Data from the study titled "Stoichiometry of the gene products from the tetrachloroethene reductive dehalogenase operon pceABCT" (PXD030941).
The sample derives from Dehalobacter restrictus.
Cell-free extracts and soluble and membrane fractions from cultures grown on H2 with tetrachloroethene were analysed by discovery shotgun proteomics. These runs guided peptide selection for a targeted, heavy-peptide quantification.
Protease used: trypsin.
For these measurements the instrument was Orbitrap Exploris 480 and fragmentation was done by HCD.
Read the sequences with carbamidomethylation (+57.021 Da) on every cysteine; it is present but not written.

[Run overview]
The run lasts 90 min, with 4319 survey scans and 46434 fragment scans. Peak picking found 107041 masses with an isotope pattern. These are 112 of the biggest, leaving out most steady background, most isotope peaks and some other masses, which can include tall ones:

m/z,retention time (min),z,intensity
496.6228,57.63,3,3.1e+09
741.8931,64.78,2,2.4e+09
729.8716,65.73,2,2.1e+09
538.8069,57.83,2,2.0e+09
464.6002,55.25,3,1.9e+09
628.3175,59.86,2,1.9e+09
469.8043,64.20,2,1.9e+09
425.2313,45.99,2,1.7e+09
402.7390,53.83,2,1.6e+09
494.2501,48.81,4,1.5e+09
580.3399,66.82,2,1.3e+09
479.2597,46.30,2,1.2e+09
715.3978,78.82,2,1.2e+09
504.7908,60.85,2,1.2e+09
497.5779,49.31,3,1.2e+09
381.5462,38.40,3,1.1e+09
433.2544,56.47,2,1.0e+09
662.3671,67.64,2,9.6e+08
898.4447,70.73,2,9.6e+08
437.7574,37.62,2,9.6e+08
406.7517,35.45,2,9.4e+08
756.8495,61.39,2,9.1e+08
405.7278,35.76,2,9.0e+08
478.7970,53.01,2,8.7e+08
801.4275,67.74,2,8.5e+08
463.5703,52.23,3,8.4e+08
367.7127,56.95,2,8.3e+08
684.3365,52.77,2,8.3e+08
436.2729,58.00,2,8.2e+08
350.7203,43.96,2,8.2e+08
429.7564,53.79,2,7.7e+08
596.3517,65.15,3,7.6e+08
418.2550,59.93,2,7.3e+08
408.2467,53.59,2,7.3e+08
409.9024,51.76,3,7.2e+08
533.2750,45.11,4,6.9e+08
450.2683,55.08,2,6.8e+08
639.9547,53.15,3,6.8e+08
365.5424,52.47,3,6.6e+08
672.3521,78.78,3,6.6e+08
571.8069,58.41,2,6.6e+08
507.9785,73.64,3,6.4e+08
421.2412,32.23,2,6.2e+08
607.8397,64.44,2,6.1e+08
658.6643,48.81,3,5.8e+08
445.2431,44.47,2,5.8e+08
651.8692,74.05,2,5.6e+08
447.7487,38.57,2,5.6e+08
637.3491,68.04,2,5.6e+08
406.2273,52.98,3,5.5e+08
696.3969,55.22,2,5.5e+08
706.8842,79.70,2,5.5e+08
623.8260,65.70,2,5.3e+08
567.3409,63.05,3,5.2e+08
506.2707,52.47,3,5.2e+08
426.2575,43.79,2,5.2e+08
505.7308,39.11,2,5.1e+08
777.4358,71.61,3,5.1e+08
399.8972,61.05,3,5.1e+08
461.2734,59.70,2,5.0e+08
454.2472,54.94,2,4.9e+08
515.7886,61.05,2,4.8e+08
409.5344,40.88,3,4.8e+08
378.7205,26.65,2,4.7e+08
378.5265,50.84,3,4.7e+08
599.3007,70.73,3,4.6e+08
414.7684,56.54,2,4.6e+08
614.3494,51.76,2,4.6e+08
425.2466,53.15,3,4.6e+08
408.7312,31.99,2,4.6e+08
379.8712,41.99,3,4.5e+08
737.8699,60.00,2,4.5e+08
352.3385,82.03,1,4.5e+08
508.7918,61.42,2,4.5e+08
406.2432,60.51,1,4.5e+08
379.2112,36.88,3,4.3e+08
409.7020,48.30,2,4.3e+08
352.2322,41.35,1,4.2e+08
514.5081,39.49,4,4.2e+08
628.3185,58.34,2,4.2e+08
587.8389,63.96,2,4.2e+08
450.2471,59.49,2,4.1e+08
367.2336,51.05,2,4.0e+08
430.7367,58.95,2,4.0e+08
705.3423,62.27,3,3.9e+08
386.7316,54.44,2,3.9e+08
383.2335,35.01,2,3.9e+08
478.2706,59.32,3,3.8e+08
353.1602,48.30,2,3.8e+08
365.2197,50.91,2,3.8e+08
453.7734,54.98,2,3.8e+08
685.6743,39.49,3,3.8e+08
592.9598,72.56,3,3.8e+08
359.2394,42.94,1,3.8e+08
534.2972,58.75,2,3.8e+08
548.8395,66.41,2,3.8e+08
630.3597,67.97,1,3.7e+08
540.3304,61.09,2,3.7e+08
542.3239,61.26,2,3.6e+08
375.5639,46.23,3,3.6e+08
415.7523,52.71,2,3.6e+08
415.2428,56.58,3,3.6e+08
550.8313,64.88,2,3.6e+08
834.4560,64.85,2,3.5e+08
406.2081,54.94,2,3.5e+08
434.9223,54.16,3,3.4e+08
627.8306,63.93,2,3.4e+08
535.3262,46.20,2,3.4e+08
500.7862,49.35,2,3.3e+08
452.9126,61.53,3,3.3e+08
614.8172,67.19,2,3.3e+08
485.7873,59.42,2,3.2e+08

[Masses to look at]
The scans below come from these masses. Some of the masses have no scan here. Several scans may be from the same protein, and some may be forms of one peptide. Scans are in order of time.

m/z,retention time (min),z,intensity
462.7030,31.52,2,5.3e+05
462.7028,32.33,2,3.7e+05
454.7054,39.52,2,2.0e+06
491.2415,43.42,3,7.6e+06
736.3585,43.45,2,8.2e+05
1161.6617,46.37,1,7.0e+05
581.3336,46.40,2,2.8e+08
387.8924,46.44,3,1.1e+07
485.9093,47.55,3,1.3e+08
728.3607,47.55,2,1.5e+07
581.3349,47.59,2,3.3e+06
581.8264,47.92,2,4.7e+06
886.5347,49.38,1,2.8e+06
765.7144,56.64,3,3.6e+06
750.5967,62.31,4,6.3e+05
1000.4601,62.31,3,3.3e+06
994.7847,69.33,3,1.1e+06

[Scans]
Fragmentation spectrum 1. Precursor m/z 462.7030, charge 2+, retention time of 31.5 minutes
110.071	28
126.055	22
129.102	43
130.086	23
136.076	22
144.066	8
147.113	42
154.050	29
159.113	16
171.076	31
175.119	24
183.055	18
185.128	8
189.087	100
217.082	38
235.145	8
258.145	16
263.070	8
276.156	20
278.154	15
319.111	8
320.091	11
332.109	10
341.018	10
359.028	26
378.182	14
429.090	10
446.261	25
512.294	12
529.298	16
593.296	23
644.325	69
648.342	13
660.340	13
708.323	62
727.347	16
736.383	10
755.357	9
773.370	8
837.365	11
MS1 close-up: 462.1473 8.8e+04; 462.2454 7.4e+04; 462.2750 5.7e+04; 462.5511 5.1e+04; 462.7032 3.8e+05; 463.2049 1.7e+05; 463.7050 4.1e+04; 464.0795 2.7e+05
Top candidate: SEDM[Oxidation]GLEK
Posterior probability: 99%
Protein: Desulfoferrodoxin (GQ588_04810, A0A857DIH4)
What each peak is: 147.113 is y1 | 276.156 is y2 | 446.261 is y4 | 593.296 is y5 | 708.323 is y6 | 837.365 is y7 | 217.082 is b2 | 332.109 is b3 | 129.102 is y1-H2O | 130.086 is y1-NH3 | 258.145 is y2-H2O | 529.298 is y5-CH4SO | 644.325 is y6-CH4SO | 773.370 is y7-CH4SO | 189.087 is a2 | 263.070 is DM[Oxidation] internal | 320.091 is DM[Oxidation]G internal

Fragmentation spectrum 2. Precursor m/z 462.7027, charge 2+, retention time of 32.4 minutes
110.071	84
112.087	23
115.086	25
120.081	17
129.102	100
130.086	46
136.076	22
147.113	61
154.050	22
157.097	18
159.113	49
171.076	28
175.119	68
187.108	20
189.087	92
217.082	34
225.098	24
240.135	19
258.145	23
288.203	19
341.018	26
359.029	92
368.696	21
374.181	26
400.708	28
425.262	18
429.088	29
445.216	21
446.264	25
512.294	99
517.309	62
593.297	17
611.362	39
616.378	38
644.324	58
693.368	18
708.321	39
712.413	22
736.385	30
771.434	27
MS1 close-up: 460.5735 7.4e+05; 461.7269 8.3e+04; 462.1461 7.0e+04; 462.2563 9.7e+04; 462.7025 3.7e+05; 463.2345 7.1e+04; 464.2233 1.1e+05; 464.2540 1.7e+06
The same precursor as scan 1. The peaks in common include scan 1's b2, y1, y4, y5 and y6.
Top candidate: SEDM[Oxidation]GLEK
Posterior probability: 99%
Protein: Desulfoferrodoxin (GQ588_04810, A0A857DIH4)
What each peak is: 147.113 is y1 | 446.264 is y4 | 593.297 is y5 | 708.321 is y6 | 217.082 is b2 | 129.102 is y1-H2O | 130.086 is y1-NH3 | 258.145 is y2-H2O | 644.324 is y6-CH4SO | 189.087 is a2

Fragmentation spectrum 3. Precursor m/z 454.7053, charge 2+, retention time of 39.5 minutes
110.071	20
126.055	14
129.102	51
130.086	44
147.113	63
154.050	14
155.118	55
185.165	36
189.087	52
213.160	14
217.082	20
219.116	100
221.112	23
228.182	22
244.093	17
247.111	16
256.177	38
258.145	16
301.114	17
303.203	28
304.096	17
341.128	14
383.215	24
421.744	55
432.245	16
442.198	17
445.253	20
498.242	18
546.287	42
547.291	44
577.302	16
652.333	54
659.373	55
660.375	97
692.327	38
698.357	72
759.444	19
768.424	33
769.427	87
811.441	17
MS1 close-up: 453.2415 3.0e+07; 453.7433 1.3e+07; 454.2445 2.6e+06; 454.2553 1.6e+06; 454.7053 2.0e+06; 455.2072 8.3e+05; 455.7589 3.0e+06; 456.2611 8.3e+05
Compared with scan 2, the neutral mass is about 15.99 Da lighter. Recurring here: that scan's b2 and y1. Shifted by that mass: that scan's y5 to 577.302, y6 to 692.327.
Top candidate: SEDMGLEK
Posterior probability: 90%
Protein: Desulfoferrodoxin (GQ588_04810, A0A857DIH4)
What each peak is: 147.113 is y1 | 577.302 is y5 | 692.327 is y6 | 217.082 is b2 | 129.102 is y1-H2O | 130.086 is y1-NH3 | 258.145 is y2-H2O | 189.087 is a2

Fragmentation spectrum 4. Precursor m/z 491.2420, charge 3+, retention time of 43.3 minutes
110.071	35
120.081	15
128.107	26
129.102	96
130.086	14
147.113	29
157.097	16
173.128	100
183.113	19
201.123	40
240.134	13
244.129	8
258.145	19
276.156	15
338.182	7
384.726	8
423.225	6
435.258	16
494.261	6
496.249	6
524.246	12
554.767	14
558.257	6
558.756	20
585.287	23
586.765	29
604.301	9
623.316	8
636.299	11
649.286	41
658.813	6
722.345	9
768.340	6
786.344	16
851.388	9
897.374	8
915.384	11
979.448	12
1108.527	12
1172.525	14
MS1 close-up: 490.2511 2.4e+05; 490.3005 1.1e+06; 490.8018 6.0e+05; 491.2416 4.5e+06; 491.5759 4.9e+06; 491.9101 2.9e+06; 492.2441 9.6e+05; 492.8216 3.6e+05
Top candidate: VTVGSIEHPM[Oxidation]EEK
Posterior probability: 99%
Protein: Desulfoferrodoxin (GQ588_04810, A0A857DIH4)
What each peak is: 147.113 is y1 | 276.156 is y2 | 649.286 is y5 | 786.344 is y6 | 915.384 is y7 | 558.257 is y9^2+ | 1172.525 is y10 | 586.765 is y10^2+ | 636.299 is y11^2+ | 201.123 is b2 | 129.102 is y1-H2O | 130.086 is y1-NH3 | 258.145 is y2-H2O | 585.287 is y5-CH4SO | 722.345 is y6-CH4SO | 768.340 is y6-H2O | 851.388 is y7-CH4SO | 897.374 is y7-H2O | 1108.527 is y10-CH4SO | 554.767 is y10-CH4SO^2+ | 604.301 is y11-CH4SO^2+ | 183.113 is b2-H2O | 173.128 is a2 | 157.097 is VG internal | 244.129 is VGS internal | 110.071 is imm. H

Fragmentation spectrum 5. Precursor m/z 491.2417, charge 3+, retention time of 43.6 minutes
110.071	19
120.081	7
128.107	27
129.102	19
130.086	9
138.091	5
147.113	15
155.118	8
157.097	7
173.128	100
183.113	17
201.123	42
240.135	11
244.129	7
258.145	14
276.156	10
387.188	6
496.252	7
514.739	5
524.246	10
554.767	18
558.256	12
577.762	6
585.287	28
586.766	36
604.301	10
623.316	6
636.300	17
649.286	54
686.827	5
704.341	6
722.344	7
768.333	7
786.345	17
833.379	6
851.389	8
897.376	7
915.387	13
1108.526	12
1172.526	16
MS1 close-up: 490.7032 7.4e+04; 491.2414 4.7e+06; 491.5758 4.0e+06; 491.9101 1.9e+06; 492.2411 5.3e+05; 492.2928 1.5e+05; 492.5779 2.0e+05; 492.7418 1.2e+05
Same precursor as scan 4 and at about the same time. Recurring here: scan 4's y2, y5, y6, y7, y9^2+, y10, y10^2+ and y11^2+.
Top candidate: VTVGSIEHPM[Oxidation]EEK
Posterior probability: 99%
Protein: Desulfoferrodoxin (GQ588_04810, A0A857DIH4)
What each peak is: 147.113 is y1 | 276.156 is y2 | 649.286 is y5 | 786.345 is y6 | 915.387 is y7 | 514.739 is y8^2+ | 558.256 is y9^2+ | 1172.526 is y10 | 586.766 is y10^2+ | 636.300 is y11^2+ | 686.827 is y12^2+ | 201.123 is b2 | 129.102 is y1-H2O | 130.086 is y1-NH3 | 258.145 is y2-H2O | 387.188 is y3-H2O | 585.287 is y5-CH4SO | 722.344 is y6-CH4SO | 768.333 is y6-H2O | 851.389 is y7-CH4SO | 897.376 is y7-H2O | 1108.526 is y10-CH4SO | 554.767 is y10-CH4SO^2+ | 577.762 is y10-H2O^2+ | 604.301 is y11-CH4SO^2+ | 183.113 is b2-H2O | 173.128 is a2 | 157.097 is VG internal | 244.129 is VGS internal | 110.071 is imm. H

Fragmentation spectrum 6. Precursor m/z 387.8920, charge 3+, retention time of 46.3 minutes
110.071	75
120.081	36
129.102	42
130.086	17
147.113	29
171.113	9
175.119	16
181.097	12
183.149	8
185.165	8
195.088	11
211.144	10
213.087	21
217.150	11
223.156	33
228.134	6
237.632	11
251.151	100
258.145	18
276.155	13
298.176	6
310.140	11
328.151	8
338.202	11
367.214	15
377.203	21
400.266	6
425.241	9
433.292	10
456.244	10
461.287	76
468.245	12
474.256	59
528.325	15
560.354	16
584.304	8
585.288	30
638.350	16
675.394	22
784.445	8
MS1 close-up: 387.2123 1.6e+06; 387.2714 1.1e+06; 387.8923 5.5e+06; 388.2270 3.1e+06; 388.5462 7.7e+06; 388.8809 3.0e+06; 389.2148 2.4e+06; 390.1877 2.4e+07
Top candidate: HLPIVQPTEK
Posterior probability: 99%
Protein: Desulfoferrodoxin (GQ588_04810, A0A857DIH4)
What each peak is: 147.113 is y1 | 276.155 is y2 | 377.203 is y3 | 474.256 is y4 | 237.632 is y4^2+ | 251.151 is b2 | 461.287 is b4 | 560.354 is b5 | 129.102 is y1-H2O | 130.086 is y1-NH3 | 258.145 is y2-H2O | 456.244 is y4-H2O | 584.304 is y5-H2O | 585.288 is y5-NH3 | 223.156 is a2 | 433.292 is a4 | 183.149 is LP-CO internal | 211.144 is LP internal | 228.134 is VQ internal | 310.140 is PTE-H2O internal | 328.151 is PTE internal | 110.071 is imm. H

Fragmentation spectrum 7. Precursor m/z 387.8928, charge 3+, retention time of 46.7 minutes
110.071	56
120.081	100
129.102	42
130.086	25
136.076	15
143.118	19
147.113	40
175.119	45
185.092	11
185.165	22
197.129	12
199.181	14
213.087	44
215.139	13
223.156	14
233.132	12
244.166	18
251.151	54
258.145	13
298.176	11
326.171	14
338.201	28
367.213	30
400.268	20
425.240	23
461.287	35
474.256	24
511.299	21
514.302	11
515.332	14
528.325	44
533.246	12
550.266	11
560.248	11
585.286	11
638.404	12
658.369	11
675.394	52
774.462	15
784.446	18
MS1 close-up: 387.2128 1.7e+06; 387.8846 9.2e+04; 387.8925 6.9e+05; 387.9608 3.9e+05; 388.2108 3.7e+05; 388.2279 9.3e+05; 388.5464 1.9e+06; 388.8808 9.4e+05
Same precursor as scan 6 and at about the same time. The peaks in common include scan 6's b2, b4, y1 and y4.
Top candidate: HLPIVQPTEK
Posterior probability: 90%
Protein: Desulfoferrodoxin (GQ588_04810, A0A857DIH4)
What each peak is: 147.113 is y1 | 474.256 is y4 | 251.151 is b2 | 461.287 is b4 | 129.102 is y1-H2O | 130.086 is y1-NH3 | 258.145 is y2-H2O | 585.286 is y5-NH3 | 223.156 is a2 | 110.071 is imm. H
Apparently also in the isolation window: M[Oxidation]EIVFQRPK, charge 3, m/z 388.55; its peaks: 244.166 is y2 | 400.268 is y3 | 528.325 is y4 | 675.394 is y5 | 774.462 is y6

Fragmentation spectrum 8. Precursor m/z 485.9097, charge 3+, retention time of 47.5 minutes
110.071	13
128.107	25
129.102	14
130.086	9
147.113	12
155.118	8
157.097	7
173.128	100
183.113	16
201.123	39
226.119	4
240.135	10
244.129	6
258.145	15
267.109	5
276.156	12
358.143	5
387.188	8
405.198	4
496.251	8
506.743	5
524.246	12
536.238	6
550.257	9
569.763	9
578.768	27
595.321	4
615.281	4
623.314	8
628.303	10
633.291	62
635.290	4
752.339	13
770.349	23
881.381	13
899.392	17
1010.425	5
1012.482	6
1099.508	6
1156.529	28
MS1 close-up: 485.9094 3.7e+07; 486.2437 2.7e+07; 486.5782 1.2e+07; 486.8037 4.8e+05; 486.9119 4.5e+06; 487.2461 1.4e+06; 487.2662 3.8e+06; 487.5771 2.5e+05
Compared with scan 5, this peptide measures about 16.00 Da lighter. Recurring here: that scan's b2, y1 and y2. Shifted by that mass, divided by the ion's charge: that scan's y5 to 633.291, y6 to 770.349, y7 to 899.392, y8^2+ to 506.743, y9^2+ to 550.257.
Top candidate: VTVGSIEHPMEEK
Posterior probability: 99%
Protein: Desulfoferrodoxin (GQ588_04810, A0A857DIH4)
What each peak is: 147.113 is y1 | 276.156 is y2 | 405.198 is y3 | 536.238 is y4 | 633.291 is y5 | 770.349 is y6 | 899.392 is y7 | 1012.482 is y8 | 506.743 is y8^2+ | 1099.508 is y9 | 550.257 is y9^2+ | 1156.529 is y10 | 578.768 is y10^2+ | 628.303 is y11^2+ | 201.123 is b2 | 129.102 is y1-H2O | 130.086 is y1-NH3 | 258.145 is y2-H2O | 387.188 is y3-H2O | 615.281 is y5-H2O | 752.339 is y6-H2O | 881.381 is y7-H2O | 569.763 is y10-H2O^2+ | 183.113 is b2-H2O | 173.128 is a2 | 157.097 is VG internal | 226.119 is VGS-H2O internal | 244.129 is VGS internal | 267.109 is EH internal | 358.143 is PME internal | 110.071 is imm. H

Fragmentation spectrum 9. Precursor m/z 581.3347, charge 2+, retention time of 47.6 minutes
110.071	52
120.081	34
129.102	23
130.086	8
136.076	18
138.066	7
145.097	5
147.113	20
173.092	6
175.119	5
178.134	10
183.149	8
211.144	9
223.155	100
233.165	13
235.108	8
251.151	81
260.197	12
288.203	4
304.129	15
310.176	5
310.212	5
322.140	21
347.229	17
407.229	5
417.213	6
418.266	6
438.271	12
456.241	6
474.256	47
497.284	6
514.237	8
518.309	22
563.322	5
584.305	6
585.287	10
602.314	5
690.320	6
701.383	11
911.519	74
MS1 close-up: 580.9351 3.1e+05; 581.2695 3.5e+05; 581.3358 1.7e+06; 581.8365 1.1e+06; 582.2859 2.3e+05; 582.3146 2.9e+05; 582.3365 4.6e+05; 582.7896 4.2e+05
The same neutral mass as scan 6, at another charge. The peaks in common include scan 6's b2, y1 and y4.
Top candidate: HLPIVQPTEK
Posterior probability: 99%
Protein: Desulfoferrodoxin (GQ588_04810, A0A857DIH4)
What each peak is: 147.113 is y1 | 474.256 is y4 | 602.314 is y5 | 701.383 is y6 | 911.519 is y8 | 251.151 is b2 | 129.102 is y1-H2O | 130.086 is y1-NH3 | 456.241 is y4-H2O | 584.305 is y5-H2O | 585.287 is y5-NH3 | 223.155 is a2 | 183.149 is LP-CO internal | 211.144 is LP internal | 310.212 is PIV internal | 438.271 is PIVQ internal | 110.071 is imm. H

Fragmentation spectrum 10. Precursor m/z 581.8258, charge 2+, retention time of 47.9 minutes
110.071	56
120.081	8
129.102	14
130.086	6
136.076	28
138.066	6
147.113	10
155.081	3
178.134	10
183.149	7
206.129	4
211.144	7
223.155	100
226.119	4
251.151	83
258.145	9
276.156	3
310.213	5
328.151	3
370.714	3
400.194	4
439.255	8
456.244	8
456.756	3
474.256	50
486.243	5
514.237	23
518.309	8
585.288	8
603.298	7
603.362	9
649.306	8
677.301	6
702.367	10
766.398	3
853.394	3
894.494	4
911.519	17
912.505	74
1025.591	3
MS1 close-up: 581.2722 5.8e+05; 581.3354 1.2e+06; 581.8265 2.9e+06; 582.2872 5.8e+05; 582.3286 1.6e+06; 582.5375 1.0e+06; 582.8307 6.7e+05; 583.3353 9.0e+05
Compared with scan 7, this peptide measures about 0.98 Da heavier. Recurring here: that scan's b2, y1 and y4.
Top candidate: HLPIVQ[Deamidated]PTEK
Posterior probability: 99%
Protein: Desulfoferrodoxin (GQ588_04810, A0A857DIH4)
What each peak is: 147.113 is y1 | 276.156 is y2 | 474.256 is y4 | 603.298 is y5 | 702.367 is y6 | 912.505 is y8 | 456.756 is y8^2+ | 1025.591 is y9 | 251.151 is b2 | 129.102 is y1-H2O | 130.086 is y1-NH3 | 258.145 is y2-H2O | 456.244 is y4-H2O | 585.288 is y5-H2O | 894.494 is y8-H2O | 223.155 is a2 | 183.149 is LP-CO internal | 211.144 is LP internal | 310.213 is PIV internal | 328.151 is Q[Deamidated]PT internal | 439.255 is PIVQ[Deamidated] internal | 110.071 is imm. H

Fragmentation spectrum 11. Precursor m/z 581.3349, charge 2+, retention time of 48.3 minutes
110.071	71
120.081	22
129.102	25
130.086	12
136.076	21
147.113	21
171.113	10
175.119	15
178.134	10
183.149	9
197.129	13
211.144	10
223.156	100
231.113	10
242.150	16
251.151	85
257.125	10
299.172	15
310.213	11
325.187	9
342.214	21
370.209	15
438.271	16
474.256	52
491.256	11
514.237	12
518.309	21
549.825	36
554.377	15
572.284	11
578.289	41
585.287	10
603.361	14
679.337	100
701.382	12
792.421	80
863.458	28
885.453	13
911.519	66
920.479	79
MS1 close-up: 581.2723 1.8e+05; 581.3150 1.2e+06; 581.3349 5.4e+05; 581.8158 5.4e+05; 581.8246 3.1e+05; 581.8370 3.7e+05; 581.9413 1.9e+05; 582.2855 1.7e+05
The same precursor as scan 9. Recurring here: scan 9's b2, y1, y4, y6 and y8.
Top candidate: HLPIVQPTEK
Posterior probability: 90%
Protein: Desulfoferrodoxin (GQ588_04810, A0A857DIH4)
What each peak is: 147.113 is y1 | 474.256 is y4 | 701.382 is y6 | 911.519 is y8 | 251.151 is b2 | 129.102 is y1-H2O | 130.086 is y1-NH3 | 585.287 is y5-NH3 | 223.156 is a2 | 310.213 is PIV internal | 325.187 is VQP internal | 438.271 is PIVQ internal | 110.071 is imm. H
Apparently also in the isolation window: AGLGALTSTQSR, charge 2, m/z 581.31; its peaks: 175.119 is y1 | 242.150 is b3 | 299.172 is b4 | 370.209 is b5 | 491.256 is y4 | 578.289 is y5 | 679.337 is y6 | 792.421 is y7 | 863.458 is y8 | 920.479 is y9

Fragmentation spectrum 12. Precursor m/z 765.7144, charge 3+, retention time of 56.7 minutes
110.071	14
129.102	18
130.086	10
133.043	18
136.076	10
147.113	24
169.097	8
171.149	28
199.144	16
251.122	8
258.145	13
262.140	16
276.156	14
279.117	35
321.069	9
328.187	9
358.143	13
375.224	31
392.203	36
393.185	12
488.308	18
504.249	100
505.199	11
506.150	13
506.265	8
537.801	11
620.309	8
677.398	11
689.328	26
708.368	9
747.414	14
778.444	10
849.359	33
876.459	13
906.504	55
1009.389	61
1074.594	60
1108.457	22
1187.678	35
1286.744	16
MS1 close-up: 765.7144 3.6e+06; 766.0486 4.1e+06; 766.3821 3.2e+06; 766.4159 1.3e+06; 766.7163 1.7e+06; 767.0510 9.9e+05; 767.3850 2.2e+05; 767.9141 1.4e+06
Top candidate: VVEIVHTGAPALVCCGQPMEK
Posterior probability: 99%
Protein: Desulfoferrodoxin (GQ588_04810, A0A857DIH4)
What each peak is: 147.113 is y1 | 276.156 is y2 | 504.249 is y4 | 689.328 is y6 | 849.359 is y7 | 1009.389 is y8 | 505.199 is y8^2+ | 1108.457 is y9 | 199.144 is b2 | 328.187 is b3 | 677.398 is b6 | 778.444 is b7 | 906.504 is b9 | 1074.594 is b11 | 537.801 is b11^2+ | 1187.678 is b12 | 1286.744 is b13 | 129.102 is y1-H2O | 130.086 is y1-NH3 | 258.145 is y2-H2O | 171.149 is a2 | 169.097 is AP internal | 321.069 is CC internal | 358.143 is PME internal | 506.150 is CCGQ internal | 110.071 is imm. H | 133.043 is imm. C(cam)

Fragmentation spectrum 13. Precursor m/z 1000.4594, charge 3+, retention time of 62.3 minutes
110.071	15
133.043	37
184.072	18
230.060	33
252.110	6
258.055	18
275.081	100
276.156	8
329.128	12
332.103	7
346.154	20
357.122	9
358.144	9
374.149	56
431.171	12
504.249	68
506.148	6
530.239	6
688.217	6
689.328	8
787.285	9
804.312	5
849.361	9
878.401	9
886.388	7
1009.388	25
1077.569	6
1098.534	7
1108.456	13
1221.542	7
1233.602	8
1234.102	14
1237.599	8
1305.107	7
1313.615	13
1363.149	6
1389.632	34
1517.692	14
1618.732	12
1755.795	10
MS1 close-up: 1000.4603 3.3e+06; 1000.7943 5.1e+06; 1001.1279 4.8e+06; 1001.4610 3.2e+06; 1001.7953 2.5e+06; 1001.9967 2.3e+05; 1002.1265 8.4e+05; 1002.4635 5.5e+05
Relative to scan 12, the neutral mass is about 704.24 Da heavier. The peaks in common include that scan's y2, y4, y6, y7, y8 and y9.
Top candidate: CNVCGNVVEIVHTGAPALVCCGQPMEK
Posterior probability: 99%
Protein: Desulfoferrodoxin (GQ588_04810, A0A857DIH4)
What each peak is: 276.156 is y2 | 504.249 is y4 | 689.328 is y6 | 849.361 is y7 | 1009.388 is y8 | 1108.456 is y9 | 1221.542 is y10 | 1389.632 is y12 | 1517.692 is y14 | 1618.732 is y15 | 1755.795 is y16 | 878.401 is y16^2+ | 1098.534 is y20^2+ | 1233.602 is y23^2+ | 1313.615 is y24^2+ | 1363.149 is y25^2+ | 275.081 is b2 | 374.149 is b3 | 804.312 is b7 | 1305.107 is y24-NH3^2+ | 258.055 is b2-NH3 | 357.122 is b3-NH3 | 688.217 is b6-NH3 | 787.285 is b7-NH3 | 133.043 is a1 | 346.154 is a3 | 332.103 is CGN internal | 358.144 is PME internal | 431.171 is NVCG internal | 506.148 is CCGQ internal | 110.071 is imm. H | 1234.102 is y23^2+ iso1

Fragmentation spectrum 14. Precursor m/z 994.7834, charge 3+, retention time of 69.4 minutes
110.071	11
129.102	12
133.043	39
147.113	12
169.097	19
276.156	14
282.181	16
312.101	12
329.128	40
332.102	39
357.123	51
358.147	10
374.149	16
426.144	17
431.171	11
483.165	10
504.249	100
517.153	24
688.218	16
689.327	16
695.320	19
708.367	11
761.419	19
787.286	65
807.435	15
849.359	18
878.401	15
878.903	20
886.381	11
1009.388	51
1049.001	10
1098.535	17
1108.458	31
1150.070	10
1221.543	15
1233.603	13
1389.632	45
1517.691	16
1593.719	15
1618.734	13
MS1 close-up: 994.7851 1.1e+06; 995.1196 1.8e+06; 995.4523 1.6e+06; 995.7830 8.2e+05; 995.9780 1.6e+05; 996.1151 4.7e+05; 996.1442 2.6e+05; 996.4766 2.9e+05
Relative to scan 13, this peptide measures about 17.03 Da lighter. The peaks in common include that scan's y9, y10, y12, y14, y15, y16^2+, y20^2+ and y23^2+. Moved by the same mass: that scan's b3 to 357.123, b7 to 787.286.
Top candidate: CN[Ammonia-loss]VCGNVVEIVHTGAPALVCCGQPMEK
Posterior probability: 70%
Also possible: anything else (prob. 30%)
Protein: Desulfoferrodoxin (GQ588_04810, A0A857DIH4), if the peptide is right
What each peak is: 147.113 is y1 | 276.156 is y2 | 504.249 is y4 | 689.327 is y6 | 849.359 is y7 | 1009.388 is y8 | 1108.458 is y9 | 1221.543 is y10 | 1389.632 is y12 | 695.320 is y12^2+ | 1517.691 is y14 | 1618.734 is y15 | 878.401 is y16^2+ | 1049.001 is y19^2+ | 1098.535 is y20^2+ | 1233.603 is y23^2+ | 357.123 is b3 | 517.153 is b4 | 688.218 is b6 | 787.286 is b7 | 1593.719 is b15 | 129.102 is y1-H2O | 133.043 is a1 | 329.128 is a3 | 169.097 is AP internal | 282.181 is PAL internal | 332.102 is CGN internal | 431.171 is VCGN internal | 110.071 is imm. H | 878.903 is y16^2+ iso1

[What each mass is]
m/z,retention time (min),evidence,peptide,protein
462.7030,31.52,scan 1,SEDM[Oxidation]GLEK,Desulfoferrodoxin (A0A857DIH4)
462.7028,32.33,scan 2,SEDM[Oxidation]GLEK,Desulfoferrodoxin (A0A857DIH4)
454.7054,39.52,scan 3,SEDMGLEK,Desulfoferrodoxin (A0A857DIH4)
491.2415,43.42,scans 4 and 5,VTVGSIEHPM[Oxidation]EEK,Desulfoferrodoxin (A0A857DIH4)
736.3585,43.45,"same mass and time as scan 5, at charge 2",VTVGSIEHPM[Oxidation]EEK,Desulfoferrodoxin (A0A857DIH4)
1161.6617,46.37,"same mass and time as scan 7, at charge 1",HLPIVQPTEK,Desulfoferrodoxin (A0A857DIH4)
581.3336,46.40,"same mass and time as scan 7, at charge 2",HLPIVQPTEK,Desulfoferrodoxin (A0A857DIH4)
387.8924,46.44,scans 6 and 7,HLPIVQPTEK,Desulfoferrodoxin (A0A857DIH4)
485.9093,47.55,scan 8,VTVGSIEHPMEEK,Desulfoferrodoxin (A0A857DIH4)
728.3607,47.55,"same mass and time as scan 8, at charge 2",VTVGSIEHPMEEK,Desulfoferrodoxin (A0A857DIH4)
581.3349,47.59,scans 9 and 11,HLPIVQPTEK,Desulfoferrodoxin (A0A857DIH4)
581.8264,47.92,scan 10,HLPIVQ[Deamidated]PTEK,Desulfoferrodoxin (A0A857DIH4)
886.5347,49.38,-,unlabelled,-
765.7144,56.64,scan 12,VVEIVHTGAPALVCCGQPMEK,Desulfoferrodoxin (A0A857DIH4)
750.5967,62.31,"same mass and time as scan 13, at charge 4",CNVCGNVVEIVHTGAPALVCCGQPMEK,Desulfoferrodoxin (A0A857DIH4)
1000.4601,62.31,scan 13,CNVCGNVVEIVHTGAPALVCCGQPMEK,Desulfoferrodoxin (A0A857DIH4)
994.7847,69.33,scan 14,CN[Ammonia-loss]VCGNVVEIVHTGAPALVCCGQPMEK (uncertain),"Desulfoferrodoxin (A0A857DIH4), if the peptide is right"

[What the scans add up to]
- Scans 1, 2, 3, 4, 5, 6, 7, 8, 9, 10, 11, 12 and 13: 5 peptides of Desulfoferrodoxin (GQ588_04810, A0A857DIH4). These scans cover residues 10-36, 41-58 and 62-74 of its 126 residues. Scan 14 may belong here too.